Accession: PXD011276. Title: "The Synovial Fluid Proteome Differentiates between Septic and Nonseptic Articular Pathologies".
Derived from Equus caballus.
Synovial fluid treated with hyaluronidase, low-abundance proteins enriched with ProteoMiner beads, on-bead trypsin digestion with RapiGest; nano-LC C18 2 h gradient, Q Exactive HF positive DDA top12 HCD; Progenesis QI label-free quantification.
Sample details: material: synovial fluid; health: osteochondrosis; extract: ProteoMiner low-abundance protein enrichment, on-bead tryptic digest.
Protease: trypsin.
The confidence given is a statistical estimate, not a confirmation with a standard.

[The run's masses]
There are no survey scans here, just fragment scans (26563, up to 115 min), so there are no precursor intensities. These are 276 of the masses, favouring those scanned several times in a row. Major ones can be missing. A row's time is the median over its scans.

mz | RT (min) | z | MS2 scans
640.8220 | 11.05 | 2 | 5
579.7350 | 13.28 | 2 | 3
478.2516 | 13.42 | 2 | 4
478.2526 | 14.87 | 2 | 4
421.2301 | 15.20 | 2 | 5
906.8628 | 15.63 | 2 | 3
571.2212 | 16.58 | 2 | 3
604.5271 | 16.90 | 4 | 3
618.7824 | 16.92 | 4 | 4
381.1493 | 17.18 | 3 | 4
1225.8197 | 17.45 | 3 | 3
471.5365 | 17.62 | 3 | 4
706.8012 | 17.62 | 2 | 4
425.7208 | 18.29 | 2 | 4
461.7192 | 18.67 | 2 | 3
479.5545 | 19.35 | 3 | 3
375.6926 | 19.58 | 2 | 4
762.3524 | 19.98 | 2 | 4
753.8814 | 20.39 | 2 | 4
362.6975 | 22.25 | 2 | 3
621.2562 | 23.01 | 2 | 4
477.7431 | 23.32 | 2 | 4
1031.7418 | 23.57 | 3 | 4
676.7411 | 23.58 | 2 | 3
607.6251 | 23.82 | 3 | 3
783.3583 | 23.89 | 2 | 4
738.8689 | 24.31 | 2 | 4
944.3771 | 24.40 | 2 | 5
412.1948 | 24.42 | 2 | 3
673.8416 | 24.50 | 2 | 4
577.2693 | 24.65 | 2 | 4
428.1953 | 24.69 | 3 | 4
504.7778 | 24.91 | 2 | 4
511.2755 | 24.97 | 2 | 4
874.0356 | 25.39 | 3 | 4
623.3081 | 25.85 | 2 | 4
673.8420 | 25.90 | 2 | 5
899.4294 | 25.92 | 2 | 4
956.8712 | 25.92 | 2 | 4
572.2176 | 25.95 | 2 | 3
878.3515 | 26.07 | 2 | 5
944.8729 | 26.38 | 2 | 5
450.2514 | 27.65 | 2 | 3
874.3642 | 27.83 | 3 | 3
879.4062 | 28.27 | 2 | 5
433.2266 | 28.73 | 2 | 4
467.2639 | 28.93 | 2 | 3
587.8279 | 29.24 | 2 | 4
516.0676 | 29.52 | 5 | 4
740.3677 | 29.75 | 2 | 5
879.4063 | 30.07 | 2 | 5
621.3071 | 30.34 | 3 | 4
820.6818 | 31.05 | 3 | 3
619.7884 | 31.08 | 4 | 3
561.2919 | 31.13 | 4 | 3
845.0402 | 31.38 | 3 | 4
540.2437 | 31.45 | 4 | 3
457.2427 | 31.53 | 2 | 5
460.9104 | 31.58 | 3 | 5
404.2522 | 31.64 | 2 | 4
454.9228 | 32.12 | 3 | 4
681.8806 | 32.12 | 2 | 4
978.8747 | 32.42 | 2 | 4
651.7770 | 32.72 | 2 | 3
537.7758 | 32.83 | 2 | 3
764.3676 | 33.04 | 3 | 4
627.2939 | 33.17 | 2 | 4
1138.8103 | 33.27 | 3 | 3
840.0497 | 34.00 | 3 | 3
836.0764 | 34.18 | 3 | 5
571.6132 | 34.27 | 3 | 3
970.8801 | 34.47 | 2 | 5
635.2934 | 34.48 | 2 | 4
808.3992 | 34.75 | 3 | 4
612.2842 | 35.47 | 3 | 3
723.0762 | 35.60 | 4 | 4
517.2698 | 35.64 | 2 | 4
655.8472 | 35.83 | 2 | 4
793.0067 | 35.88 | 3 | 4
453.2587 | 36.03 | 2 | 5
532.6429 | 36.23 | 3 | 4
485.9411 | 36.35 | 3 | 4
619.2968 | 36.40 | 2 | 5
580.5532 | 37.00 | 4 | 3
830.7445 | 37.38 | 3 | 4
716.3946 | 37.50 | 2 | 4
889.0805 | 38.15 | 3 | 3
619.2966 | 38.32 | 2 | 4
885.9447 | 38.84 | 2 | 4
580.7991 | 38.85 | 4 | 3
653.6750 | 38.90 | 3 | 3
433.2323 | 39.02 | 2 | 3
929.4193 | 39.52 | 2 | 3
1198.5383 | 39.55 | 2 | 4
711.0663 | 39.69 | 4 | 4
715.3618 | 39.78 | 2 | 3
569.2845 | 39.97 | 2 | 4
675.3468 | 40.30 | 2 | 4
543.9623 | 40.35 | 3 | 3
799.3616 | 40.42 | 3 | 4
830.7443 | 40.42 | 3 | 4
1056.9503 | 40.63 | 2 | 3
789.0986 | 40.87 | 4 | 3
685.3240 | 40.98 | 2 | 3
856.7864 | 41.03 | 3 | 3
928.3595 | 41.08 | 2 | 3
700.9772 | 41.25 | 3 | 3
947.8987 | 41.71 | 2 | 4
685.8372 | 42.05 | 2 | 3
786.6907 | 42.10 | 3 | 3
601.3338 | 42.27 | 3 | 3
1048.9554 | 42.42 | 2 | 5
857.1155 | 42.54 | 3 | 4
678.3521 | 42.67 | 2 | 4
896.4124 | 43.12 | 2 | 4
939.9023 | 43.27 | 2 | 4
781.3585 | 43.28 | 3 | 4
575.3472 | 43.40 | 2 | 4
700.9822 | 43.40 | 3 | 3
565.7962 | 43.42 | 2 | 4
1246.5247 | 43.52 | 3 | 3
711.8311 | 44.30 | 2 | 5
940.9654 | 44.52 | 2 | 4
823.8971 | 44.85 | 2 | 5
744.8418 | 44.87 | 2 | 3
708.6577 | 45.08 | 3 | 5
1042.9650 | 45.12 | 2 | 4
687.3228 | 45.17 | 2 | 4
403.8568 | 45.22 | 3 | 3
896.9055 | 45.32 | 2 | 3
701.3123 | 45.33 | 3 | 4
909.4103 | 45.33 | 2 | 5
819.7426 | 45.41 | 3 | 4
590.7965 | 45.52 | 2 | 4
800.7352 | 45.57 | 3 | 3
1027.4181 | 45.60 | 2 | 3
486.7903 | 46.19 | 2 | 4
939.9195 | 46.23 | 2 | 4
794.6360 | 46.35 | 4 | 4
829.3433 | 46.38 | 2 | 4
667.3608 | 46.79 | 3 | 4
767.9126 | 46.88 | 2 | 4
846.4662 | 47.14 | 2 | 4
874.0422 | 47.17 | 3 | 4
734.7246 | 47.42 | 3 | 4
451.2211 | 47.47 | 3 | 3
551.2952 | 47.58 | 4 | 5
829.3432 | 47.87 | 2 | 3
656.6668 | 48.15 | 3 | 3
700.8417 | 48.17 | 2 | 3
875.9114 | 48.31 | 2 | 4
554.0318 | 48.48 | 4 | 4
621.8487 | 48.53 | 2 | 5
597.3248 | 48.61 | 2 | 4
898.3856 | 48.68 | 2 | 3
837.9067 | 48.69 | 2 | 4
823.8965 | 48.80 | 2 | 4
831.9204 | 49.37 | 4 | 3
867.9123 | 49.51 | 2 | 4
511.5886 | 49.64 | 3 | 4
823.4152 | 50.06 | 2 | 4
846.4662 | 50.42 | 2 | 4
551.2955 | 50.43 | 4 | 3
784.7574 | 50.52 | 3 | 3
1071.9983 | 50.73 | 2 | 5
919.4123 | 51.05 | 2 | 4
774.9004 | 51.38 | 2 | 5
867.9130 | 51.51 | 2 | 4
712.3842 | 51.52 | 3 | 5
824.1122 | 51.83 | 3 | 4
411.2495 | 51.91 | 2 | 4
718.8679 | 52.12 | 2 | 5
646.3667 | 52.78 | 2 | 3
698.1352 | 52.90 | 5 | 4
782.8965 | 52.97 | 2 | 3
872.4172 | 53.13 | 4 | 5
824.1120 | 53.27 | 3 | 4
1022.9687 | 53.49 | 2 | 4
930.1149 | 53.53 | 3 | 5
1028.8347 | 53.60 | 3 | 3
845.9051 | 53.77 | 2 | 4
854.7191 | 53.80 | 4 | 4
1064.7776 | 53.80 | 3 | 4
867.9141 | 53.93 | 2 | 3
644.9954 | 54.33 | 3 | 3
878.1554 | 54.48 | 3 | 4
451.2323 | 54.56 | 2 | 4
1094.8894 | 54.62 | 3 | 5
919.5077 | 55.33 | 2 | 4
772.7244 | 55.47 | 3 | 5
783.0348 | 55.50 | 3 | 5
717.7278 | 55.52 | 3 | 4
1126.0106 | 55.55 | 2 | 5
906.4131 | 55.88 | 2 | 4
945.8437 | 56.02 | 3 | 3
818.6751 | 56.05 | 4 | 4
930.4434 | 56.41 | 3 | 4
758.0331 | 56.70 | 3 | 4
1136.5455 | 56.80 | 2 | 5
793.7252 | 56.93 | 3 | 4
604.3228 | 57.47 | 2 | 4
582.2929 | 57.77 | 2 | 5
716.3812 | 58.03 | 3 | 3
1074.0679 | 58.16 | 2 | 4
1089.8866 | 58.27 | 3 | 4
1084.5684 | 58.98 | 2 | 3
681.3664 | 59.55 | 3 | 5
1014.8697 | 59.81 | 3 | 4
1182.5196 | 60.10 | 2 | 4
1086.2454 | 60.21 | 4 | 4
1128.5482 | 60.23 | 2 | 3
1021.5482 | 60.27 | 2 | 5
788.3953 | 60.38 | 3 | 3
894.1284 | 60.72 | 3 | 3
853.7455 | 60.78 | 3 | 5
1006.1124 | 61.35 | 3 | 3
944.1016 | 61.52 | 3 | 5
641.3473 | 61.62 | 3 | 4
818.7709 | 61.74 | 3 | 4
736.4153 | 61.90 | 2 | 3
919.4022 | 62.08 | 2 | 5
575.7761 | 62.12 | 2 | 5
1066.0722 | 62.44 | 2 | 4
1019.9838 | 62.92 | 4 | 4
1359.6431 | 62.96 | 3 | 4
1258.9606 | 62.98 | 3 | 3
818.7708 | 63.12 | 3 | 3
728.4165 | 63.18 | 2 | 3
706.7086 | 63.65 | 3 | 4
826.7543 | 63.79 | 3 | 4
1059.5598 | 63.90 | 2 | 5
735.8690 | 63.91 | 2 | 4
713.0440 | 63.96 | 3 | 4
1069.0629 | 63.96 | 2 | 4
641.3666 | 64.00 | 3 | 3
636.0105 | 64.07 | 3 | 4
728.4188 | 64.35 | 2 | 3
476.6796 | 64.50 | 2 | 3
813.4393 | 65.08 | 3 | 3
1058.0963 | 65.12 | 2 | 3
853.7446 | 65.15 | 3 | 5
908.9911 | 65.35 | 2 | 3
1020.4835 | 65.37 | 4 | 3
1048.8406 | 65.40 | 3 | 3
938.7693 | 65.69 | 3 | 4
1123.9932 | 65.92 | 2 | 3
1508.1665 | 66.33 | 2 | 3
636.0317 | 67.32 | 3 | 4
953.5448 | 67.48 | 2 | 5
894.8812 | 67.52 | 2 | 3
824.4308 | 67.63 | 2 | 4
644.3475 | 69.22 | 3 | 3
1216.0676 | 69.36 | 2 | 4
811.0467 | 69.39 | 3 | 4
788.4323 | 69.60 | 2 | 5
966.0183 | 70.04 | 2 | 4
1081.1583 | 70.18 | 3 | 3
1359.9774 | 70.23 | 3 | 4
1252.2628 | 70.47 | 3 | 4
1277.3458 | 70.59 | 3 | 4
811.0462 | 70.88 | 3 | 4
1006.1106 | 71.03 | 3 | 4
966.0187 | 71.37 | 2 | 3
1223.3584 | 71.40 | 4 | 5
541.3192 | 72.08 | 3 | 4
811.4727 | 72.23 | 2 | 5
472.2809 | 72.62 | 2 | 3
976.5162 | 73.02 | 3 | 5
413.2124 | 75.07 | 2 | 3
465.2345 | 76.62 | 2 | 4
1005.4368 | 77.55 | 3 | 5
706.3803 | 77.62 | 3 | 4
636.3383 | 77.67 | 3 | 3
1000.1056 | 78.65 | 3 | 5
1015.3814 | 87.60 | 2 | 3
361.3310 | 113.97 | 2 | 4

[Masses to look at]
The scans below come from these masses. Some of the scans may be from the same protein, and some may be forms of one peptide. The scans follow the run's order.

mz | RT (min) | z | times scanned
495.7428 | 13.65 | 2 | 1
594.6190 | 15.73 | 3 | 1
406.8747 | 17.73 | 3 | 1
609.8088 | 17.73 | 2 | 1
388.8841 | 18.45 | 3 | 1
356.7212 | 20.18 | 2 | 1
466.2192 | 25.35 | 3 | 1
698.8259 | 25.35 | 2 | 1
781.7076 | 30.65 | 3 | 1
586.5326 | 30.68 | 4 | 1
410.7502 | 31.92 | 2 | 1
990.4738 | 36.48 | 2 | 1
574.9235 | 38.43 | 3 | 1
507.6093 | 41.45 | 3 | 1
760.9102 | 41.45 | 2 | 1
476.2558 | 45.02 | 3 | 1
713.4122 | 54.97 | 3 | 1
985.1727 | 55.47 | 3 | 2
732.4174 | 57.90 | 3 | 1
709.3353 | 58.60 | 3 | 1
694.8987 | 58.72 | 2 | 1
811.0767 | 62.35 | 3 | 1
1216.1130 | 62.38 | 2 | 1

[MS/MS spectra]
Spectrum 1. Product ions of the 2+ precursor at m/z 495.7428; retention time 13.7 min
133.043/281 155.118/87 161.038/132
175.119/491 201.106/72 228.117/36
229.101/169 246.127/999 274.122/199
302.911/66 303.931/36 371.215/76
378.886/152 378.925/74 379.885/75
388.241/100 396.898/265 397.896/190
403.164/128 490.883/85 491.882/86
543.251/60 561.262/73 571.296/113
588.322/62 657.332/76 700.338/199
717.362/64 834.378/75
Best hit: C[+57.0215]LEAEGRR
Confidence: 99%
Also possible: none in contention
Peak identities:
133.043/281(a1) 155.118/87(n/a) 161.038/132(n/a)
175.119/491(y1) 201.106/72(n/a) 228.117/36(n/a)
229.101/169(n/a) 246.127/999(a2) 274.122/199(b2)
302.911/66(n/a) 303.931/36(n/a) 371.215/76(y3-NH3)
378.886/152(n/a) 378.925/74(n/a) 379.885/75(n/a)
388.241/100(y3) 396.898/265(n/a) 397.896/190(n/a)
403.164/128(b3) 490.883/85(n/a) 491.882/86(n/a)
543.251/60(n/a) 561.262/73(n/a) 571.296/113(y5-NH3)
588.322/62(y5) 657.332/76(n/a) 700.338/199(y6-NH3)
717.362/64(y6) 834.378/75(n/a)

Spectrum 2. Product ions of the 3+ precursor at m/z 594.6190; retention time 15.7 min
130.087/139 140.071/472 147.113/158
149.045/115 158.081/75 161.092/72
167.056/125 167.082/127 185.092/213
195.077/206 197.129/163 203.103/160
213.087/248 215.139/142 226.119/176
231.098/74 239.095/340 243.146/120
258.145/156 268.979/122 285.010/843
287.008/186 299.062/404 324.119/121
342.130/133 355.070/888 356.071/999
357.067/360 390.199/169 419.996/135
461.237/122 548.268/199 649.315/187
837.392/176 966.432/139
Best hit: ETEITNKETSTSANEK
Confidence: 99%
Also possible: none in contention
Peak identities:
130.087/139(y1-NH3) 140.071/472(n/a) 147.113/158(y1)
149.045/115(n/a) 158.081/75(n/a) 161.092/72(n/a)
167.056/125(n/a) 167.082/127(n/a) 185.092/213(n/a)
195.077/206(n/a) 197.129/163(n/a) 203.103/160(a2)
213.087/248(b2-H2O) 215.139/142(n/a) 226.119/176(n/a)
231.098/74(b2) 239.095/340(n/a) 243.146/120(n/a)
258.145/156(y2-H2O) 268.979/122(n/a) 285.010/843(n/a)
287.008/186(n/a) 299.062/404(n/a) 324.119/121(n/a)
342.130/133(b3-H2O) 355.070/888(n/a) 356.071/999(n/a)
357.067/360(n/a) 390.199/169(y3) 419.996/135(n/a)
461.237/122(y4) 548.268/199(y5) 649.315/187(y6)
837.392/176(y8) 966.432/139(y9)

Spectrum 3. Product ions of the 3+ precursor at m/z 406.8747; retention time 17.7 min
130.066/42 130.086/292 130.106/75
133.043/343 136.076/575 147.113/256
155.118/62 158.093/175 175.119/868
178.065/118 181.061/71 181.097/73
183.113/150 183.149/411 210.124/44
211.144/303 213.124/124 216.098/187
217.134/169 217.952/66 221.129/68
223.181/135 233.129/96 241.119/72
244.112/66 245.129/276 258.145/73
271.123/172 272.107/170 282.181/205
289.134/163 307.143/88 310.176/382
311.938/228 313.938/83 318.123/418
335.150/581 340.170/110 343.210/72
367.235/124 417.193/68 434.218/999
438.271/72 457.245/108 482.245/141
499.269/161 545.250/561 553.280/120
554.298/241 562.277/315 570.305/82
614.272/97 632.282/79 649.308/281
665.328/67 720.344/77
Best hit: C[+57.0215]KPLASQVC[+57.0215]R
Confidence: 99%
Also possible: none in contention
Peak identities:
130.066/42(n/a) 130.086/292(n/a) 130.106/75(n/a)
133.043/343(a1) 136.076/575(n/a) 147.113/256(n/a)
155.118/62(n/a) 158.093/175(y1-NH3) 175.119/868(y1)
178.065/118(n/a) 181.061/71(n/a) 181.097/73(n/a)
183.113/150(n/a) 183.149/411(internal PL-CO) 210.124/44(n/a)
211.144/303(internal PL) 213.124/124(n/a) 216.098/187(internal SQ)
217.134/169(n/a) 217.952/66(n/a) 221.129/68(n/a)
223.181/135(n/a) 233.129/96(n/a) 241.119/72(n/a)
244.112/66(n/a) 245.129/276(n/a) 258.145/73(n/a)
271.123/172(b2-H2O) 272.107/170(b2-NH3) 282.181/205(internal PLA)
289.134/163(b2) 307.143/88(n/a) 310.176/382(n/a)
311.938/228(n/a) 313.938/83(n/a) 318.123/418(y2-NH3)
335.150/581(y2) 340.170/110(n/a) 343.210/72(n/a)
367.235/124(n/a) 417.193/68(y3-NH3) 434.218/999(y3)
438.271/72(n/a) 457.245/108(n/a) 482.245/141(b4-NH3)
499.269/161(b4) 545.250/561(y4-NH3) 553.280/120(b5-NH3)
554.298/241(n/a) 562.277/315(y4) 570.305/82(b5)
614.272/97(n/a) 632.282/79(y5-NH3) 649.308/281(y5)
665.328/67(n/a) 720.344/77(y6)

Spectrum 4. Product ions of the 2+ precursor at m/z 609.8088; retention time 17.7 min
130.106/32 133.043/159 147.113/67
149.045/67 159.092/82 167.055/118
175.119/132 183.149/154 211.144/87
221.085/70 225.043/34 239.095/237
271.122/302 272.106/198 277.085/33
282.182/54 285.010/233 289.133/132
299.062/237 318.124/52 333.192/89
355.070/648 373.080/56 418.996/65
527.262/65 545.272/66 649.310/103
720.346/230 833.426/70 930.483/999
The same neutral mass as scan 3, in a different charge state and at about the same time. The peaks in common include that scan's b2, y1, y5 and y6.
Best hit: C[+57.0215]KPLASQVC[+57.0215]R
Confidence: 99%
Also possible: none in contention
Peak identities:
130.106/32(n/a) 133.043/159(a1) 147.113/67(n/a)
149.045/67(n/a) 159.092/82(n/a) 167.055/118(n/a)
175.119/132(y1) 183.149/154(internal PL-CO) 211.144/87(internal PL)
221.085/70(n/a) 225.043/34(n/a) 239.095/237(n/a)
271.122/302(b2-H2O) 272.106/198(b2-NH3) 277.085/33(n/a)
282.182/54(internal PLA) 285.010/233(n/a) 289.133/132(b2)
299.062/237(n/a) 318.124/52(y2-NH3) 333.192/89(n/a)
355.070/648(n/a) 373.080/56(n/a) 418.996/65(n/a)
527.262/65(n/a) 545.272/66(n/a) 649.310/103(y5)
720.346/230(y6) 833.426/70(y7) 930.483/999(y8)

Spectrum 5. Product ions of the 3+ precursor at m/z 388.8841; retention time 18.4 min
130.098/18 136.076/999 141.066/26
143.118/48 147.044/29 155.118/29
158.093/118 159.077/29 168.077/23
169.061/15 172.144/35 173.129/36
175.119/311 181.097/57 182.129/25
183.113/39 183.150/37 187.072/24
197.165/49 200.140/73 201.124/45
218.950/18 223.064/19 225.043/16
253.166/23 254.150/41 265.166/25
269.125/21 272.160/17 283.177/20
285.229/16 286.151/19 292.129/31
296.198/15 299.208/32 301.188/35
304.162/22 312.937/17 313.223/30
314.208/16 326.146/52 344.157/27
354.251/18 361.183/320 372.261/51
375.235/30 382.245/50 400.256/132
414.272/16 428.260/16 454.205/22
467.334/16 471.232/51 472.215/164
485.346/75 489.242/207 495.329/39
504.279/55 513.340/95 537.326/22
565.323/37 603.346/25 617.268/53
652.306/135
Best hit: KATVIYQGER
Confidence: 99%
Also possible: none in contention
Peak identities:
130.098/18(n/a) 136.076/999(Imm-Y) 141.066/26(n/a)
143.118/48(n/a) 147.044/29(n/a) 155.118/29(n/a)
158.093/118(y1-NH3) 159.077/29(internal GE-CO) 168.077/23(n/a)
169.061/15(internal GE-H2O) 172.144/35(a2) 173.129/36(internal TV-CO)
175.119/311(y1) 181.097/57(y3^2+) 182.129/25(b2-H2O)
183.113/39(b2-NH3) 183.150/37(n/a) 187.072/24(internal GE)
197.165/49(n/a) 200.140/73(b2) 201.124/45(internal TV)
218.950/18(n/a) 223.064/19(n/a) 225.043/16(n/a)
253.166/23(n/a) 254.150/41(internal ATV-H2O) 265.166/25(n/a)
269.125/21(n/a) 272.160/17(internal ATV) 283.177/20(b3-H2O)
285.229/16(n/a) 286.151/19(y2-H2O) 292.129/31(internal YQ)
296.198/15(internal TVI-H2O) 299.208/32(n/a) 301.188/35(b3)
304.162/22(y2) 312.937/17(n/a) 313.223/30(n/a)
314.208/16(internal TVI) 326.146/52(n/a) 344.157/27(y3-NH3)
354.251/18(n/a) 361.183/320(y3) 372.261/51(a4)
375.235/30(n/a) 382.245/50(b4-H2O) 400.256/132(b4)
414.272/16(n/a) 428.260/16(n/a) 454.205/22(n/a)
467.334/16(n/a) 471.232/51(y4-H2O) 472.215/164(y4-NH3)
485.346/75(a5) 489.242/207(y4) 495.329/39(b5-H2O)
504.279/55(internal VIYQ) 513.340/95(b5) 537.326/22(n/a)
565.323/37(n/a) 603.346/25(n/a) 617.268/53(n/a)
652.306/135(y5)

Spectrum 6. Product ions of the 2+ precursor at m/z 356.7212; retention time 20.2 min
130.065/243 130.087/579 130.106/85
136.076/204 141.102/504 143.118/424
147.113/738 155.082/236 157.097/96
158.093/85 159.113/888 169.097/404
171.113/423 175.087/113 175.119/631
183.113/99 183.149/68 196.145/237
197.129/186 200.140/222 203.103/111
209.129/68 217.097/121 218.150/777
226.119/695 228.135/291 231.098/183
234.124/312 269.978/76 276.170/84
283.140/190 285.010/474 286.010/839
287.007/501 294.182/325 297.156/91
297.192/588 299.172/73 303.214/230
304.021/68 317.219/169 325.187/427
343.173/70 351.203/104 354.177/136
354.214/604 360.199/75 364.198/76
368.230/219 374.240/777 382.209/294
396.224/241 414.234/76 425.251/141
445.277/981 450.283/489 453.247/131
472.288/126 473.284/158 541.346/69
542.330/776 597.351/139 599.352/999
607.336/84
Best hit: LGPAGVAK
Confidence: 99%
Also possible: none in contention
Peak identities:
130.065/243(n/a) 130.087/579(y1-NH3) 130.106/85(n/a)
136.076/204(n/a) 141.102/504(n/a) 143.118/424(a2)
147.113/738(y1) 155.082/236(n/a) 157.097/96(n/a)
158.093/85(n/a) 159.113/888(n/a) 169.097/404(n/a)
171.113/423(b2) 175.087/113(n/a) 175.119/631(n/a)
183.113/99(n/a) 183.149/68(n/a) 196.145/237(n/a)
197.129/186(n/a) 200.140/222(y2-H2O) 203.103/111(n/a)
209.129/68(n/a) 217.097/121(n/a) 218.150/777(y2)
226.119/695(internal GPA) 228.135/291(internal AGV) 231.098/183(n/a)
234.124/312(n/a) 269.978/76(n/a) 276.170/84(n/a)
283.140/190(internal GPAG) 285.010/474(n/a) 286.010/839(n/a)
287.007/501(n/a) 294.182/325(n/a) 297.156/91(n/a)
297.192/588(n/a) 299.172/73(internal AGVA) 303.214/230(n/a)
304.021/68(n/a) 317.219/169(y3) 325.187/427(internal PAGV)
343.173/70(n/a) 351.203/104(n/a) 354.177/136(n/a)
354.214/604(n/a) 360.199/75(n/a) 364.198/76(n/a)
368.230/219(a5) 374.240/777(y4) 382.209/294(n/a)
396.224/241(b5) 414.234/76(n/a) 425.251/141(n/a)
445.277/981(y5) 450.283/489(n/a) 453.247/131(n/a)
472.288/126(n/a) 473.284/158(n/a) 541.346/69(n/a)
542.330/776(y6) 597.351/139(n/a) 599.352/999(y7)
607.336/84(n/a)

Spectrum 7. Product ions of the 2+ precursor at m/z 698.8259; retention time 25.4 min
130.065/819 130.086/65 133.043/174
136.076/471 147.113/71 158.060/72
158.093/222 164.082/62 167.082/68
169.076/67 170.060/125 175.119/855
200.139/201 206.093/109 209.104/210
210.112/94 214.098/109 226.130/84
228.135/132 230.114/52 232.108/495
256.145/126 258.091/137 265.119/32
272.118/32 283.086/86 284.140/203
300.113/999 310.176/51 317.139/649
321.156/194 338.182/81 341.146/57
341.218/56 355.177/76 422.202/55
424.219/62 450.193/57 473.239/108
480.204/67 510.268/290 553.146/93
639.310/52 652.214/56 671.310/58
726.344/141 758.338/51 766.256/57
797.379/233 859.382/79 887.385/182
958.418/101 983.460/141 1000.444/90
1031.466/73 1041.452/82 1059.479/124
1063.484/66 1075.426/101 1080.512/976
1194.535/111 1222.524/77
Best hit: C[+57.0215]RPWASEATYR
Confidence: 99%
Also possible: none in contention
Peak identities:
130.065/819(n/a) 130.086/65(n/a) 133.043/174(a1)
136.076/471(Imm-Y) 147.113/71(n/a) 158.060/72(n/a)
158.093/222(y1-NH3) 164.082/62(n/a) 167.082/68(n/a)
169.076/67(n/a) 170.060/125(n/a) 175.119/855(y1)
200.139/201(n/a) 206.093/109(n/a) 209.104/210(n/a)
210.112/94(n/a) 214.098/109(n/a) 226.130/84(n/a)
228.135/132(n/a) 230.114/52(n/a) 232.108/495(n/a)
256.145/126(internal PW-CO) 258.091/137(n/a) 265.119/32(internal TY)
272.118/32(n/a) 283.086/86(n/a) 284.140/203(internal PW)
300.113/999(b2-NH3) 310.176/51(n/a) 317.139/649(b2)
321.156/194(y2-NH3) 338.182/81(y2) 341.146/57(n/a)
341.218/56(n/a) 355.177/76(internal PWA) 422.202/55(y3-NH3)
424.219/62(n/a) 450.193/57(n/a) 473.239/108(n/a)
480.204/67(n/a) 510.268/290(y4) 553.146/93(n/a)
639.310/52(y5) 652.214/56(n/a) 671.310/58(b5)
726.344/141(y6) 758.338/51(b6) 766.256/57(n/a)
797.379/233(y7) 859.382/79(n/a) 887.385/182(b7)
958.418/101(b8) 983.460/141(y8) 1000.444/90(n/a)
1031.466/73(n/a) 1041.452/82(b9-H2O) 1059.479/124(b9)
1063.484/66(y9-NH3) 1075.426/101(n/a) 1080.512/976(y9)
1194.535/111(a10) 1222.524/77(b10)

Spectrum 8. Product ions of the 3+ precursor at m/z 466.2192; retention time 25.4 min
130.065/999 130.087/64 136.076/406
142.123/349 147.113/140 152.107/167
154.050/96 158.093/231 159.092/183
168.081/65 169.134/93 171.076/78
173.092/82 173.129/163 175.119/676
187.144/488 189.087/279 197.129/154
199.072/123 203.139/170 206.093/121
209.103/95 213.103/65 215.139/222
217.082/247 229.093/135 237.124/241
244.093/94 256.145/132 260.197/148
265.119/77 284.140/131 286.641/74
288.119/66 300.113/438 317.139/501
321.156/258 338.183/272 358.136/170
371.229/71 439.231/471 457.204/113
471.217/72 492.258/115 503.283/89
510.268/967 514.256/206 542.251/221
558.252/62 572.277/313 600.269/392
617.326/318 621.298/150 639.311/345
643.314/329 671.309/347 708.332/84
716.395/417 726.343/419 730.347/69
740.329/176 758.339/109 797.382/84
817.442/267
Same neutral mass as scan 7, in a different charge state and at about the same time. Shared peaks include scan 7's b5, b6, y1, y2, y4, y5, y6 and y7.
Best hit: C[+57.0215]RPWASEATYR
Confidence: 99%
Also possible: none in contention
Peak identities:
130.065/999(n/a) 130.087/64(n/a) 136.076/406(Imm-Y)
142.123/349(n/a) 147.113/140(n/a) 152.107/167(n/a)
154.050/96(n/a) 158.093/231(y1-NH3) 159.092/183(Imm-W)
168.081/65(n/a) 169.134/93(n/a) 171.076/78(n/a)
173.092/82(internal AT) 173.129/163(n/a) 175.119/676(y1)
187.144/488(n/a) 189.087/279(internal SE-CO) 197.129/154(n/a)
199.072/123(internal SE-H2O) 203.139/170(n/a) 206.093/121(n/a)
209.103/95(n/a) 213.103/65(n/a) 215.139/222(n/a)
217.082/247(internal SE) 229.093/135(n/a) 237.124/241(internal TY-CO)
244.093/94(n/a) 256.145/132(internal PW-CO) 260.197/148(n/a)
265.119/77(internal TY) 284.140/131(internal PW) 286.641/74(n/a)
288.119/66(internal ASE) 300.113/438(b2-NH3) 317.139/501(b2)
321.156/258(y2-NH3) 338.183/272(y2) 358.136/170(n/a)
371.229/71(n/a) 439.231/471(y3) 457.204/113(n/a)
471.217/72(n/a) 492.258/115(y4-H2O) 503.283/89(n/a)
510.268/967(y4) 514.256/206(n/a) 542.251/221(n/a)
558.252/62(n/a) 572.277/313(a4) 600.269/392(b4)
617.326/318(n/a) 621.298/150(y5-H2O) 639.311/345(y5)
643.314/329(a5) 671.309/347(b5) 708.332/84(y6-H2O)
716.395/417(n/a) 726.343/419(y6) 730.347/69(a6)
740.329/176(b6-H2O) 758.339/109(b6) 797.382/84(y7)
817.442/267(n/a)
Another precursor seems to contribute: LTVNNELK (2+), giving 147.113 = y1 | 215.139 = b2 | 260.197 = y2 | 503.283 = y4 | 617.326 = y5 | 716.395 = y6 | 817.442 = y7

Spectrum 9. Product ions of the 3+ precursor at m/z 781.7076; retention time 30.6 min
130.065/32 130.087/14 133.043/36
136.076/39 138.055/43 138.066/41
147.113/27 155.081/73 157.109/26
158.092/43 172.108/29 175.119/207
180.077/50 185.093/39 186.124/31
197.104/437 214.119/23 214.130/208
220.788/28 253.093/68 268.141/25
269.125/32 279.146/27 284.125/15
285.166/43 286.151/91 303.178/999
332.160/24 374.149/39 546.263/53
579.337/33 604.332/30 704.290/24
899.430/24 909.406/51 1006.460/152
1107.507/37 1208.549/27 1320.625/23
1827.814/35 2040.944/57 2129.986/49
Best hit: GRPGPRPWC[+57.0215]ATTPSFEQDQR
Confidence: 90%
Also possible: none in contention
Peak identities:
130.065/32(n/a) 130.087/14(n/a) 133.043/36(Imm-C(cam))
136.076/39(n/a) 138.055/43(n/a) 138.066/41(n/a)
147.113/27(n/a) 155.081/73(internal PG) 157.109/26(y1-H2O)
158.092/43(y1-NH3) 172.108/29(n/a) 175.119/207(y1)
180.077/50(n/a) 185.093/39(internal PS) 186.124/31(n/a)
197.104/437(b2-NH3) 214.119/23(n/a) 214.130/208(b2)
220.788/28(n/a) 253.093/68(n/a) 268.141/25(n/a)
269.125/32(n/a) 279.146/27(n/a) 284.125/15(n/a)
285.166/43(y2-H2O) 286.151/91(y2-NH3) 303.178/999(y2)
332.160/24(internal PSF) 374.149/39(n/a) 546.263/53(y4)
579.337/33(n/a) 604.332/30(b6-NH3) 704.290/24(internal PSFEQD)
899.430/24(b16^2+) 909.406/51(y7) 1006.460/152(y8)
1107.507/37(y9) 1208.549/27(y10) 1320.625/23(b12-NH3)
1827.814/35(n/a) 2040.944/57(b18) 2129.986/49(y18)

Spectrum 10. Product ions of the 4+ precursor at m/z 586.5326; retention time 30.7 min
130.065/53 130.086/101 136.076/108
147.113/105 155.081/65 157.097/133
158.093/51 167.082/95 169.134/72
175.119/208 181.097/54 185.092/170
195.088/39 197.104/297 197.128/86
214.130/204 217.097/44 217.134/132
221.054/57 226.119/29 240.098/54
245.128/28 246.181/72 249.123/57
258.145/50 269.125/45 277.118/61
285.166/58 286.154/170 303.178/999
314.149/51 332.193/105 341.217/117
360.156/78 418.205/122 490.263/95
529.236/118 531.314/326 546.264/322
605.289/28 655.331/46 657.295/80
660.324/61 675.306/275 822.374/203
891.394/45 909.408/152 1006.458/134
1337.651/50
Same neutral mass as scan 9, in a different charge state and at about the same time. Recurring here: that scan's b2, y1, y2, y4, y7 and y8.
Best hit: GRPGPRPWC[+57.0215]ATTPSFEQDQR
Confidence: 90%
Also possible: none in contention
Peak identities:
130.065/53(n/a) 130.086/101(n/a) 136.076/108(n/a)
147.113/105(n/a) 155.081/65(internal PG) 157.097/133(internal PS-CO)
158.093/51(y1-NH3) 167.082/95(internal PS-H2O) 169.134/72(n/a)
175.119/208(y1) 181.097/54(n/a) 185.092/170(internal PS)
195.088/39(n/a) 197.104/297(b2-NH3) 197.128/86(n/a)
214.130/204(b2) 217.097/44(n/a) 217.134/132(n/a)
221.054/57(n/a) 226.119/29(n/a) 240.098/54(n/a)
245.128/28(n/a) 246.181/72(n/a) 249.123/57(internal FE-CO)
258.145/50(n/a) 269.125/45(n/a) 277.118/61(internal FE)
285.166/58(y2-H2O) 286.154/170(y2-NH3) 303.178/999(y2)
314.149/51(n/a) 332.193/105(n/a) 341.217/117(n/a)
360.156/78(n/a) 418.205/122(y3) 490.263/95(n/a)
529.236/118(y4-NH3) 531.314/326(n/a) 546.264/322(y4)
605.289/28(n/a) 655.331/46(n/a) 657.295/80(y5-H2O)
660.324/61(b12-H2O^2+) 675.306/275(y5) 822.374/203(y6)
891.394/45(y7-H2O) 909.408/152(y7) 1006.458/134(y8)
1337.651/50(b12)

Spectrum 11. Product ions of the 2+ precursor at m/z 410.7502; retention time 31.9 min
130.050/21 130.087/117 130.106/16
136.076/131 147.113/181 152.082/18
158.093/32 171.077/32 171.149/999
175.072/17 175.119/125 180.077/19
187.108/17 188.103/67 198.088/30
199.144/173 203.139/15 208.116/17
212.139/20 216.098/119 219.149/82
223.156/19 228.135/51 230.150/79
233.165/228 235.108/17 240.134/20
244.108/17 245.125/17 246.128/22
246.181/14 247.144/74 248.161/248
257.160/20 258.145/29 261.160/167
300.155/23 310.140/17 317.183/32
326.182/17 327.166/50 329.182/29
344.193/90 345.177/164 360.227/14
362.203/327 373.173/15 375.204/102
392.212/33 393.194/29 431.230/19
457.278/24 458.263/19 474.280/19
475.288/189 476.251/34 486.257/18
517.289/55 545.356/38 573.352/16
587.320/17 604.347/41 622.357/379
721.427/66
Best hit: VVFLNTK
Confidence: 99%
Also possible: none in contention
Peak identities:
130.050/21(n/a) 130.087/117(y1-NH3) 130.106/16(n/a)
136.076/131(n/a) 147.113/181(y1) 152.082/18(n/a)
158.093/32(n/a) 171.077/32(n/a) 171.149/999(a2)
175.072/17(n/a) 175.119/125(n/a) 180.077/19(n/a)
187.108/17(n/a) 188.103/67(internal NT-CO) 198.088/30(internal NT-H2O)
199.144/173(b2) 203.139/15(n/a) 208.116/17(n/a)
212.139/20(n/a) 216.098/119(internal NT) 219.149/82(internal VF-CO)
223.156/19(n/a) 228.135/51(internal LN) 230.150/79(y2-H2O)
233.165/228(internal FL-CO) 235.108/17(n/a) 240.134/20(n/a)
244.108/17(n/a) 245.125/17(n/a) 246.128/22(n/a)
246.181/14(n/a) 247.144/74(internal VF) 248.161/248(y2)
257.160/20(n/a) 258.145/29(n/a) 261.160/167(internal FL)
300.155/23(n/a) 310.140/17(n/a) 317.183/32(n/a)
326.182/17(n/a) 327.166/50(n/a) 329.182/29(internal LNT)
344.193/90(y3-H2O) 345.177/164(y3-NH3) 360.227/14(internal VFL)
362.203/327(y3) 373.173/15(n/a) 375.204/102(internal FLN)
392.212/33(n/a) 393.194/29(n/a) 431.230/19(n/a)
457.278/24(y4-H2O) 458.263/19(y4-NH3) 474.280/19(n/a)
475.288/189(y4) 476.251/34(internal FLNT) 486.257/18(n/a)
517.289/55(n/a) 545.356/38(n/a) 573.352/16(n/a)
587.320/17(n/a) 604.347/41(y5-H2O) 622.357/379(y5)
721.427/66(y6)

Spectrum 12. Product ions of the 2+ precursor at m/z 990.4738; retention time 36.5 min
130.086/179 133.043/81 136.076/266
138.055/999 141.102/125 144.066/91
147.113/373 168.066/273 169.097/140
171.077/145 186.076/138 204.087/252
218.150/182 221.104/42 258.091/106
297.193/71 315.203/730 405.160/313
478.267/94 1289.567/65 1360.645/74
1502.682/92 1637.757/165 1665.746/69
Best hit: C[+57.0215]PFPSRPENGFVNYPAK
Confidence: 90%
Also possible: none in contention
Peak identities:
130.086/179(y1-NH3) 133.043/81(a1) 136.076/266(Imm-Y)
138.055/999(n/a) 141.102/125(internal PA-CO) 144.066/91(n/a)
147.113/373(y1) 168.066/273(n/a) 169.097/140(internal PA)
171.077/145(n/a) 186.076/138(n/a) 204.087/252(n/a)
218.150/182(y2) 221.104/42(n/a) 258.091/106(b2)
297.193/71(y3-H2O) 315.203/730(y3) 405.160/313(b3)
478.267/94(y4) 1289.567/65(b11) 1360.645/74(n/a)
1502.682/92(b13) 1637.757/165(a14) 1665.746/69(b14)

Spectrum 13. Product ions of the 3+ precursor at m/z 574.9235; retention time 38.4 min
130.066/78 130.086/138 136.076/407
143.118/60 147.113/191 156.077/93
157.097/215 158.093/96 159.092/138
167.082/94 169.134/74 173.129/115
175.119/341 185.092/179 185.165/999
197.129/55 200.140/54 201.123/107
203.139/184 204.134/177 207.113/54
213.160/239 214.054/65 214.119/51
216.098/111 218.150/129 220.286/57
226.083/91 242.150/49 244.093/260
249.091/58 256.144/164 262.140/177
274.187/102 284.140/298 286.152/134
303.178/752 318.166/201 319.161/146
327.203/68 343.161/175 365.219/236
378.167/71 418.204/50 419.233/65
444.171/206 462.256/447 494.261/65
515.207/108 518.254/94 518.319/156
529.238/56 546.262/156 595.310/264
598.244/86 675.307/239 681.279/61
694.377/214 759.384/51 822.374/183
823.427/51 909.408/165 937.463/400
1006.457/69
Compared with scan 9, the neutral mass is about 620.35 Da lighter. The peaks in common include that scan's y1, y2, y4, y7 and y8.
Best hit: PWC[+57.0215]ATTPSFEQDQR
Confidence: 99%
Also possible: none in contention
Peak identities:
130.066/78(n/a) 130.086/138(n/a) 136.076/407(n/a)
143.118/60(n/a) 147.113/191(n/a) 156.077/93(n/a)
157.097/215(n/a) 158.093/96(y1-NH3) 159.092/138(Imm-W)
167.082/94(n/a) 169.134/74(n/a) 173.129/115(n/a)
175.119/341(y1) 185.092/179(n/a) 185.165/999(n/a)
197.129/55(n/a) 200.140/54(n/a) 201.123/107(n/a)
203.139/184(n/a) 204.134/177(n/a) 207.113/54(n/a)
213.160/239(n/a) 214.054/65(n/a) 214.119/51(n/a)
216.098/111(n/a) 218.150/129(n/a) 220.286/57(n/a)
226.083/91(n/a) 242.150/49(n/a) 244.093/260(n/a)
249.091/58(n/a) 256.144/164(a2) 262.140/177(n/a)
274.187/102(n/a) 284.140/298(b2) 286.152/134(y2-NH3)
303.178/752(y2) 318.166/201(n/a) 319.161/146(n/a)
327.203/68(n/a) 343.161/175(n/a) 365.219/236(n/a)
378.167/71(n/a) 418.204/50(y3) 419.233/65(n/a)
444.171/206(b3) 462.256/447(n/a) 494.261/65(n/a)
515.207/108(b4) 518.254/94(n/a) 518.319/156(n/a)
529.238/56(y4-NH3) 546.262/156(y4) 595.310/264(n/a)
598.244/86(b5-H2O) 675.307/239(y5) 681.279/61(n/a)
694.377/214(n/a) 759.384/51(n/a) 822.374/183(y6)
823.427/51(n/a) 909.408/165(y7) 937.463/400(n/a)
1006.457/69(y8)

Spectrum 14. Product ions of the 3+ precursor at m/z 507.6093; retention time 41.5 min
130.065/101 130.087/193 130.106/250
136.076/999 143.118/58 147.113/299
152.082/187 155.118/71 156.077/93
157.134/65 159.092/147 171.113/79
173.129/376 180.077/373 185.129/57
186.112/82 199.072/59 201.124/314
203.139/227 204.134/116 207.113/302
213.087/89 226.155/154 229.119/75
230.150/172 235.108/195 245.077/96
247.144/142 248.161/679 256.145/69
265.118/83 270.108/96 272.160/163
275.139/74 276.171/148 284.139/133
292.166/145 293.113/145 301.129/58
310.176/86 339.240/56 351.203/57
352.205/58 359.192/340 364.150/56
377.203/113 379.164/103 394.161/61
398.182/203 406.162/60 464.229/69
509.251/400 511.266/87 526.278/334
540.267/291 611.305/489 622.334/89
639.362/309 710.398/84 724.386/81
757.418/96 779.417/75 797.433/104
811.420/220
Best hit: KPWNLASLAYETK
Confidence: 99%
Also possible: none in contention
Peak identities:
130.065/101(n/a) 130.087/193(y1-NH3) 130.106/250(n/a)
136.076/999(Imm-Y) 143.118/58(n/a) 147.113/299(y1)
152.082/187(n/a) 155.118/71(n/a) 156.077/93(n/a)
157.134/65(internal LA-CO) 159.092/147(Imm-W) 171.113/79(n/a)
173.129/376(internal SL-CO) 180.077/373(n/a) 185.129/57(internal LA)
186.112/82(n/a) 199.072/59(n/a) 201.124/314(internal SL)
203.139/227(n/a) 204.134/116(n/a) 207.113/302(internal AY-CO)
213.087/89(n/a) 226.155/154(b2) 229.119/75(n/a)
230.150/172(y2-H2O) 235.108/195(internal AY) 245.077/96(n/a)
247.144/142(n/a) 248.161/679(y2) 256.145/69(internal PW-CO)
265.118/83(internal YE-CO) 270.108/96(n/a) 272.160/163(internal LAS)
275.139/74(n/a) 276.171/148(n/a) 284.139/133(internal PW)
292.166/145(n/a) 293.113/145(internal YE) 301.129/58(internal WN)
310.176/86(n/a) 339.240/56(n/a) 351.203/57(n/a)
352.205/58(n/a) 359.192/340(y3-H2O) 364.150/56(internal AYE)
377.203/113(y3) 379.164/103(n/a) 394.161/61(internal YET)
398.182/203(internal PWN) 406.162/60(n/a) 464.229/69(n/a)
509.251/400(b4-NH3) 511.266/87(internal PWNL) 526.278/334(b4)
540.267/291(y4) 611.305/489(y5) 622.334/89(b5-NH3)
639.362/309(b5) 710.398/84(b6) 724.386/81(y6)
757.418/96(n/a) 779.417/75(b7-H2O) 797.433/104(b7)
811.420/220(y7)

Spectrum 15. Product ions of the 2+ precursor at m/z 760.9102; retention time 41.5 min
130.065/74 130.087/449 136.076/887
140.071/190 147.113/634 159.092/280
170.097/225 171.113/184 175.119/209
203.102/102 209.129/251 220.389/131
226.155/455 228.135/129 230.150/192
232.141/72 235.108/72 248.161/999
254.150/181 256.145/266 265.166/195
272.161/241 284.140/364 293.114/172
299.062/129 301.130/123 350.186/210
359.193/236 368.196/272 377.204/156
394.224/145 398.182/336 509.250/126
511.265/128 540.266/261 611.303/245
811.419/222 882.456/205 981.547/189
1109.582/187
The same neutral mass as scan 14, in a different charge state and at about the same time. Recurring here: scan 14's b2, y1, y2, y3, y4, y5 and y7.
Best hit: KPWNLASLAYETK
Confidence: 99%
Also possible: none in contention
Peak identities:
130.065/74(n/a) 130.087/449(y1-NH3) 136.076/887(Imm-Y)
140.071/190(n/a) 147.113/634(y1) 159.092/280(Imm-W)
170.097/225(n/a) 171.113/184(n/a) 175.119/209(n/a)
203.102/102(n/a) 209.129/251(b2-NH3) 220.389/131(n/a)
226.155/455(b2) 228.135/129(internal NL) 230.150/192(y2-H2O)
232.141/72(n/a) 235.108/72(internal AY) 248.161/999(y2)
254.150/181(internal LAS-H2O) 256.145/266(internal PW-CO) 265.166/195(n/a)
272.161/241(internal LAS) 284.140/364(internal PW) 293.114/172(internal YE)
299.062/129(n/a) 301.130/123(internal WN) 350.186/210(n/a)
359.193/236(y3-H2O) 368.196/272(n/a) 377.204/156(y3)
394.224/145(b3-H2O) 398.182/336(internal PWN) 509.250/126(b4-NH3)
511.265/128(internal PWNL) 540.266/261(y4) 611.303/245(y5)
811.419/222(y7) 882.456/205(y8) 981.547/189(b9)
1109.582/187(y10)

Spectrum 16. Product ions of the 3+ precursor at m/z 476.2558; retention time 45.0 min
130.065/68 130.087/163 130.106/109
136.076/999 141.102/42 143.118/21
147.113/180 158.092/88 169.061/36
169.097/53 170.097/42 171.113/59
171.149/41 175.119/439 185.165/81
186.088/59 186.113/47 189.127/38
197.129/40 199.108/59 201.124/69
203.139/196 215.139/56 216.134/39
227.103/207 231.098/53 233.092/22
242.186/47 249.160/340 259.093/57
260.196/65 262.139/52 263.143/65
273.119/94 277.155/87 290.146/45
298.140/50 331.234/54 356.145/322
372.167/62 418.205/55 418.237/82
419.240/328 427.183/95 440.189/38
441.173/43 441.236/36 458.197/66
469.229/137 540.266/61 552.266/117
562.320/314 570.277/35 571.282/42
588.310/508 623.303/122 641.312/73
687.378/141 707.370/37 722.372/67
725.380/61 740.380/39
Best hit: APEELTVVLGQDR
Confidence: 99%
Also possible: none in contention
Peak identities:
130.065/68(n/a) 130.087/163(n/a) 130.106/109(n/a)
136.076/999(n/a) 141.102/42(a2) 143.118/21(n/a)
147.113/180(n/a) 158.092/88(y1-NH3) 169.061/36(n/a)
169.097/53(b2) 170.097/42(n/a) 171.113/59(n/a)
171.149/41(n/a) 175.119/439(y1) 185.165/81(n/a)
186.088/59(n/a) 186.113/47(n/a) 189.127/38(n/a)
197.129/40(n/a) 199.108/59(n/a) 201.124/69(n/a)
203.139/196(n/a) 215.139/56(n/a) 216.134/39(n/a)
227.103/207(n/a) 231.098/53(n/a) 233.092/22(n/a)
242.186/47(n/a) 249.160/340(n/a) 259.093/57(n/a)
260.196/65(n/a) 262.139/52(n/a) 263.143/65(n/a)
273.119/94(y2-NH3) 277.155/87(n/a) 290.146/45(y2)
298.140/50(b3) 331.234/54(n/a) 356.145/322(internal PEE)
372.167/62(n/a) 418.205/55(y3) 418.237/82(n/a)
419.240/328(n/a) 427.183/95(b4) 440.189/38(n/a)
441.173/43(n/a) 441.236/36(n/a) 458.197/66(y4-NH3)
469.229/137(internal PEEL) 540.266/61(b5) 552.266/117(n/a)
562.320/314(n/a) 570.277/35(internal PEELT) 571.282/42(y5-NH3)
588.310/508(y5) 623.303/122(b6-H2O) 641.312/73(b6)
687.378/141(y6) 707.370/37(n/a) 722.372/67(b7-H2O)
725.380/61(n/a) 740.380/39(b7)

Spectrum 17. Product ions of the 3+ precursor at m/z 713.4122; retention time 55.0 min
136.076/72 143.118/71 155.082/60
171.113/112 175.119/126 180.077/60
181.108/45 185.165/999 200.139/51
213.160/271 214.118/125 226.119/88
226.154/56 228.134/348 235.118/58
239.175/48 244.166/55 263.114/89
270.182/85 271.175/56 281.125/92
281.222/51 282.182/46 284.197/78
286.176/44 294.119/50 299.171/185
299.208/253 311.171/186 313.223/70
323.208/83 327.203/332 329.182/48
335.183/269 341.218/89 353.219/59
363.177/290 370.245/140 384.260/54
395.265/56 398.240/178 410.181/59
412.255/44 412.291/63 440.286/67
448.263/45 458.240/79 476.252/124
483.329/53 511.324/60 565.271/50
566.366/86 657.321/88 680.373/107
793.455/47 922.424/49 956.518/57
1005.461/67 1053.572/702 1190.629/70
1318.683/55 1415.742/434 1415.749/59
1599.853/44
Best hit: IVGGLVALPGAHPYIAALYSR
Confidence: 99%
Also possible: none in contention
Peak identities:
136.076/72(Imm-Y) 143.118/71(internal GL-CO) 155.082/60(internal PG)
171.113/112(internal GL) 175.119/126(y1) 180.077/60(n/a)
181.108/45(n/a) 185.165/999(a2) 200.139/51(n/a)
213.160/271(b2) 214.118/125(internal VGG) 226.119/88(internal PGA)
226.154/56(n/a) 228.134/348(internal GGL) 235.118/58(internal HP)
239.175/48(n/a) 244.166/55(n/a) 263.114/89(n/a)
270.182/85(b3) 271.175/56(n/a) 281.125/92(n/a)
281.222/51(n/a) 282.182/46(internal ALP) 284.197/78(internal LVA)
286.176/44(n/a) 294.119/50(n/a) 299.171/185(n/a)
299.208/253(a4) 311.171/186(n/a) 313.223/70(n/a)
323.208/83(n/a) 327.203/332(b4) 329.182/48(n/a)
335.183/269(n/a) 341.218/89(internal GLVA) 353.219/59(n/a)
363.177/290(internal PGAH) 370.245/140(n/a) 384.260/54(n/a)
395.265/56(n/a) 398.240/178(n/a) 410.181/59(n/a)
412.255/44(n/a) 412.291/63(a5) 440.286/67(b5)
448.263/45(n/a) 458.240/79(n/a) 476.252/124(n/a)
483.329/53(n/a) 511.324/60(n/a) 565.271/50(n/a)
566.366/86(n/a) 657.321/88(n/a) 680.373/107(y6)
793.455/47(y7) 922.424/49(n/a) 956.518/57(y8)
1005.461/67(n/a) 1053.572/702(y9) 1190.629/70(y10)
1318.683/55(y12) 1415.742/434(y13) 1415.749/59(n/a)
1599.853/44(y15)

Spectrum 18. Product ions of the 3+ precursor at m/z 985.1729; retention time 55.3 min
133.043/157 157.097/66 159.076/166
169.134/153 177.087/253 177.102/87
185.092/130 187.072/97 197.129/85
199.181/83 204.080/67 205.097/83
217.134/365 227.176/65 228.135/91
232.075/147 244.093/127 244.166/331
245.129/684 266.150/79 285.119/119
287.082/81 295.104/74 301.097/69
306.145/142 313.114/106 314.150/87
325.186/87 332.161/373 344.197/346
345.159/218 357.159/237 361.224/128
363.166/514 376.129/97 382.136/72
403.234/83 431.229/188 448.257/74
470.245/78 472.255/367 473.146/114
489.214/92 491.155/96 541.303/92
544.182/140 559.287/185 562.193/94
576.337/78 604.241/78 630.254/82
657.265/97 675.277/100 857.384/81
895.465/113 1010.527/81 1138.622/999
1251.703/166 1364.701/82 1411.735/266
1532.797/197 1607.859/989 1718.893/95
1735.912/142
Best hit: ADGSC[+57.0215]ALLSPFVQPVC[+57.0215]LPSSAVRPAEPK
Confidence: 90%
Also possible: none in contention
Peak identities:
133.043/157(Imm-C(cam)) 157.097/66(n/a) 159.076/166(a2)
169.134/153(n/a) 177.087/253(n/a) 177.102/87(n/a)
185.092/130(n/a) 187.072/97(b2) 197.129/85(n/a)
199.181/83(n/a) 204.080/67(n/a) 205.097/83(n/a)
217.134/365(n/a) 227.176/65(n/a) 228.135/91(n/a)
232.075/147(n/a) 244.093/127(b3) 244.166/331(y2)
245.129/684(n/a) 266.150/79(n/a) 285.119/119(n/a)
287.082/81(n/a) 295.104/74(n/a) 301.097/69(n/a)
306.145/142(n/a) 313.114/106(b4-H2O) 314.150/87(internal SPF-H2O)
325.186/87(internal VQP) 332.161/373(internal SPF) 344.197/346(internal PFV)
345.159/218(internal C[+57.0215]AL) 357.159/237(internal PVC[+57.0215]) 361.224/128(n/a)
363.166/514(n/a) 376.129/97(internal GSC[+57.0215]A) 382.136/72(n/a)
403.234/83(n/a) 431.229/188(internal SPFV) 448.257/74(n/a)
470.245/78(internal PVC[+57.0215]L) 472.255/367(internal PFVQ) 473.146/114(b5-H2O)
489.214/92(n/a) 491.155/96(b5) 541.303/92(y5)
544.182/140(b6-H2O) 559.287/185(n/a) 562.193/94(b6)
576.337/78(n/a) 604.241/78(n/a) 630.254/82(n/a)
657.265/97(b7-H2O) 675.277/100(b7) 857.384/81(b9-H2O)
895.465/113(n/a) 1010.527/81(n/a) 1138.622/999(y11)
1251.703/166(y12) 1364.701/82(n/a) 1411.735/266(y13)
1532.797/197(n/a) 1607.859/989(y15) 1718.893/95(y16-NH3)
1735.912/142(y16)

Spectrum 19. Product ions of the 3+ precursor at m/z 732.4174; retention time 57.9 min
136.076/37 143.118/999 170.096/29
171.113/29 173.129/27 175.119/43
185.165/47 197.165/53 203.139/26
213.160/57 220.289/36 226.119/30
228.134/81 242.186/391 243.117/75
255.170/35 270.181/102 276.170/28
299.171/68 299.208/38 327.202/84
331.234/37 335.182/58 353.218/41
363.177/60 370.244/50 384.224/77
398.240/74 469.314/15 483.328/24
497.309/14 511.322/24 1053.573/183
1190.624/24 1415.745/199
Best hit: [+57.0215]-IVGGLVALPGAHPYIAALYSR
Confidence: 40%
Also possible: none in contention
Peak identities:
136.076/37(Imm-Y) 143.118/999(a1) 170.096/29(n/a)
171.113/29(b1) 173.129/27(n/a) 175.119/43(y1)
185.165/47(internal LV-CO) 197.165/53(n/a) 203.139/26(n/a)
213.160/57(internal LV) 220.289/36(n/a) 226.119/30(internal PGA)
228.134/81(internal GGL) 242.186/391(a2) 243.117/75(n/a)
255.170/35(n/a) 270.181/102(b2) 276.170/28(n/a)
299.171/68(n/a) 299.208/38(a3) 327.202/84(b3)
331.234/37(n/a) 335.182/58(n/a) 353.218/41(n/a)
363.177/60(internal PGAH) 370.244/50(n/a) 384.224/77(b4)
398.240/74(n/a) 469.314/15(a5) 483.328/24(n/a)
497.309/14(b5) 511.322/24(n/a) 1053.573/183(y9)
1190.624/24(y10) 1415.745/199(y13)

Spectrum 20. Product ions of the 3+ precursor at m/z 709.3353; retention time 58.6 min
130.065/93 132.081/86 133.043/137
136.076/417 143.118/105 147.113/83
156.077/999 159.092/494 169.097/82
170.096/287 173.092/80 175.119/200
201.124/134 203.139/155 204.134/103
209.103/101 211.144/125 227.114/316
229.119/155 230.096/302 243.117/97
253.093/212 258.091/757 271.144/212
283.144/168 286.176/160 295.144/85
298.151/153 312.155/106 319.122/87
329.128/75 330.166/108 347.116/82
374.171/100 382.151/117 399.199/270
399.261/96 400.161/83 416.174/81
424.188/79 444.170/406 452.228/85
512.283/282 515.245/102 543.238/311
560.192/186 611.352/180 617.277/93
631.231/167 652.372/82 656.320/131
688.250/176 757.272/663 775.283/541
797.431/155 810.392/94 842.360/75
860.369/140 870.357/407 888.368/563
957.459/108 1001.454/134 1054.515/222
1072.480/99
Best hit: HDFC[+57.0215]AGSLIAPC[+57.0215]WVLTAAH
Confidence: 99%
Also possible: none in contention
Peak identities:
130.065/93(n/a) 132.081/86(n/a) 133.043/137(Imm-C(cam))
136.076/417(n/a) 143.118/105(n/a) 147.113/83(n/a)
156.077/999(y1) 159.092/494(Imm-W) 169.097/82(internal AP)
170.096/287(n/a) 173.092/80(internal TA) 175.119/200(n/a)
201.124/134(internal SL) 203.139/155(n/a) 204.134/103(n/a)
209.103/101(y2-H2O) 211.144/125(n/a) 227.114/316(y2)
229.119/155(n/a) 230.096/302(internal PC[+57.0215]-CO) 243.117/97(n/a)
253.093/212(b2) 258.091/757(internal PC[+57.0215]) 271.144/212(n/a)
283.144/168(n/a) 286.176/160(internal LTA) 295.144/85(n/a)
298.151/153(y3) 312.155/106(n/a) 319.122/87(internal C[+57.0215]W-CO)
329.128/75(internal APC[+57.0215]) 330.166/108(n/a) 347.116/82(internal C[+57.0215]W)
374.171/100(n/a) 382.151/117(b3-H2O) 399.199/270(y4)
399.261/96(n/a) 400.161/83(b3) 416.174/81(n/a)
424.188/79(n/a) 444.170/406(internal PC[+57.0215]W) 452.228/85(n/a)
512.283/282(y5) 515.245/102(n/a) 543.238/311(internal PC[+57.0215]WV)
560.192/186(b4) 611.352/180(y6) 617.277/93(n/a)
631.231/167(b5) 652.372/82(n/a) 656.320/131(internal PC[+57.0215]WVL)
688.250/176(b6) 757.272/663(b7-H2O) 775.283/541(b7)
797.431/155(y7) 810.392/94(n/a) 842.360/75(n/a)
860.369/140(a8) 870.357/407(b8-H2O) 888.368/563(b8)
957.459/108(y8) 1001.454/134(b9) 1054.515/222(y9)
1072.480/99(b10)

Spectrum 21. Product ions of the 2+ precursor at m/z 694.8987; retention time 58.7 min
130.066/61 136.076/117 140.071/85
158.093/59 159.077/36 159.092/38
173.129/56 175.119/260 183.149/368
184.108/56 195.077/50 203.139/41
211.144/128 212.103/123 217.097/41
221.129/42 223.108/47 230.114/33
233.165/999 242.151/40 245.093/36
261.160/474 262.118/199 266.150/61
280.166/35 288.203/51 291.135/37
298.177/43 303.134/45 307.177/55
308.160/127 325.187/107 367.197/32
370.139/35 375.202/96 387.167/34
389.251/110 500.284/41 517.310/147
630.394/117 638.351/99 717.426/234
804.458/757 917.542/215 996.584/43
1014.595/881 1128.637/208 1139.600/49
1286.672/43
Best hit: LFNPLSSLQTLR
Confidence: 99%
Also possible: none in contention
Peak identities:
130.066/61(n/a) 136.076/117(n/a) 140.071/85(n/a)
158.093/59(y1-NH3) 159.077/36(n/a) 159.092/38(n/a)
173.129/56(n/a) 175.119/260(y1) 183.149/368(internal PL-CO)
184.108/56(internal NP-CO) 195.077/50(n/a) 203.139/41(n/a)
211.144/128(internal PL) 212.103/123(internal NP) 217.097/41(n/a)
221.129/42(n/a) 223.108/47(n/a) 230.114/33(internal QT)
233.165/999(a2) 242.151/40(internal LQ) 245.093/36(n/a)
261.160/474(b2) 262.118/199(internal FN) 266.150/61(n/a)
280.166/35(internal PLS-H2O) 288.203/51(y2) 291.135/37(n/a)
298.177/43(internal PLS) 303.134/45(n/a) 307.177/55(n/a)
308.160/127(n/a) 325.187/107(internal NPL) 367.197/32(n/a)
370.139/35(n/a) 375.202/96(b3) 387.167/34(n/a)
389.251/110(y3) 500.284/41(y4-NH3) 517.310/147(y4)
630.394/117(y5) 638.351/99(y11^2+) 717.426/234(y6)
804.458/757(y7) 917.542/215(y8) 996.584/43(y9-H2O)
1014.595/881(y9) 1128.637/208(y10) 1139.600/49(n/a)
1286.672/43(n/a)

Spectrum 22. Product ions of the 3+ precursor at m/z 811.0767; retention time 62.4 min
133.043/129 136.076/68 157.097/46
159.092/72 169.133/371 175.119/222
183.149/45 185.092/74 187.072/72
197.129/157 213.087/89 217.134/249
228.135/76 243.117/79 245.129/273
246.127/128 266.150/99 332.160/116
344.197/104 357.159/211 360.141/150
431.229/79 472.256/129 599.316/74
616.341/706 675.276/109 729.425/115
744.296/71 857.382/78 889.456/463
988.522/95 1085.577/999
Against scan 18, this peptide measures about 522.29 Da lighter. Recurring here: that scan's b2 and b7. Shifted by that mass: that scan's y11 to 616.341 (y6 here), y12 to 729.425 (y7 here), y13 to 889.456 (y8 here), y15 to 1085.577 (y10 here).
Best hit: ADGSC[+57.0215]ALLSPFVQPVC[+57.0215]LPSSAVR
Confidence: 90%
Also possible: none in contention
Peak identities:
133.043/129(Imm-C(cam)) 136.076/68(n/a) 157.097/46(internal SP-CO)
159.092/72(n/a) 169.133/371(internal PV-CO) 175.119/222(y1)
183.149/45(n/a) 185.092/74(internal SP) 187.072/72(b2)
197.129/157(internal PV) 213.087/89(n/a) 217.134/249(internal PF-CO)
228.135/76(internal VQ) 243.117/79(n/a) 245.129/273(internal PF)
246.127/128(n/a) 266.150/99(n/a) 332.160/116(internal SPF)
344.197/104(internal PFV) 357.159/211(internal PVC[+57.0215]) 360.141/150(n/a)
431.229/79(internal SPFV) 472.256/129(internal PFVQ) 599.316/74(y6-NH3)
616.341/706(y6) 675.276/109(b7) 729.425/115(y7)
744.296/71(n/a) 857.382/78(b9-H2O) 889.456/463(y8)
988.522/95(y9) 1085.577/999(y10)

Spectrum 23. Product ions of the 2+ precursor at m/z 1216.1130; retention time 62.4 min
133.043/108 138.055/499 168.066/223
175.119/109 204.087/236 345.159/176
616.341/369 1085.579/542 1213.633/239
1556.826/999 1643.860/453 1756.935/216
The same neutral mass as scan 22, at another charge and at about the same time. Shared peaks include scan 22's y1, y6 and y10.
Best hit: ADGSC[+57.0215]ALLSPFVQPVC[+57.0215]LPSSAVR
Confidence: 90%
Also possible: none in contention
Peak identities:
133.043/108(Imm-C(cam)) 138.055/499(n/a) 168.066/223(n/a)
175.119/109(y1) 204.087/236(n/a) 345.159/176(internal C[+57.0215]AL)
616.341/369(y6) 1085.579/542(y10) 1213.633/239(y11)
1556.826/999(y14) 1643.860/453(y15) 1756.935/216(y16)

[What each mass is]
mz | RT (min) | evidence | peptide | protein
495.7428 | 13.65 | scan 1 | C[+57.0215]LEAEGRR | F12
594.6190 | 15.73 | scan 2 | ETEITNKETSTSANEK | Uncharacterized protein (A0A9L0TEW1)
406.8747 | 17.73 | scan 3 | C[+57.0215]KPLASQVC[+57.0215]R | F12
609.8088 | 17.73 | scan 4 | C[+57.0215]KPLASQVC[+57.0215]R | F12
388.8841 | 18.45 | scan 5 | KATVIYQGER | APOH
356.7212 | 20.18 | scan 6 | LGPAGVAK | F12
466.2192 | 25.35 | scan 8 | C[+57.0215]RPWASEATYR | F12
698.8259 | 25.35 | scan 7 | C[+57.0215]RPWASEATYR | F12
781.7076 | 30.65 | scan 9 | GRPGPRPWC[+57.0215]ATTPSFEQDQR | F12
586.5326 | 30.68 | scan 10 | GRPGPRPWC[+57.0215]ATTPSFEQDQR | F12
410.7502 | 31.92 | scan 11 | VVFLNTK | CPN2
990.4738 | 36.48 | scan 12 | C[+57.0215]PFPSRPENGFVNYPAK | APOH
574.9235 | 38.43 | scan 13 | PWC[+57.0215]ATTPSFEQDQR | F12
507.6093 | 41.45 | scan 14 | KPWNLASLAYETK | C9
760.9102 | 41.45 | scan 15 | KPWNLASLAYETK | C9
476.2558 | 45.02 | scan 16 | APEELTVVLGQDR | F12
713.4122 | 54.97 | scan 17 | IVGGLVALPGAHPYIAALYSR | F12
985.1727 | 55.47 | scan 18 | ADGSC[+57.0215]ALLSPFVQPVC[+57.0215]LPSSAVRPAEPK | F12
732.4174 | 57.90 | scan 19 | [+57.0215]-IVGGLVALPGAHPYIAALYSR (only a guess) | F12, if the peptide is right
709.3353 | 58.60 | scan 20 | HDFC[+57.0215]AGSLIAPC[+57.0215]WVLTAAH | F12
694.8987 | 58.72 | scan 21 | LFNPLSSLQTLR | CPN2
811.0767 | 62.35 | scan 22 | ADGSC[+57.0215]ALLSPFVQPVC[+57.0215]LPSSAVR | F12
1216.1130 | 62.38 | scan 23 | ADGSC[+57.0215]ALLSPFVQPVC[+57.0215]LPSSAVR | F12

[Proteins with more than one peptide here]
- Scans 1, 3, 4, 6, 7, 8, 9, 10, 13, 16, 17, 18, 20, 22 and 23: 11 peptides of Coagulation factor XII (F12, F7DGR1). These scans cover residues 65-84, 153-160, 170-179, 189-196, 238-248, 371-410, 417-429 and 469-496 of its 615 residues. Scan 19 may belong here too.
- Scans 5 and 12: 2 peptides of Beta-2-glycoprotein 1 (APOH, F6Z041). These scans cover residues 205-221 and 270-279 of its 345 residues.
- Scans 11 and 21: 2 peptides of Carboxypeptidase N subunit 2 (CPN2, A0A9L0SFU2). These scans cover residues 121-127 and 231-242 of its 590 residues.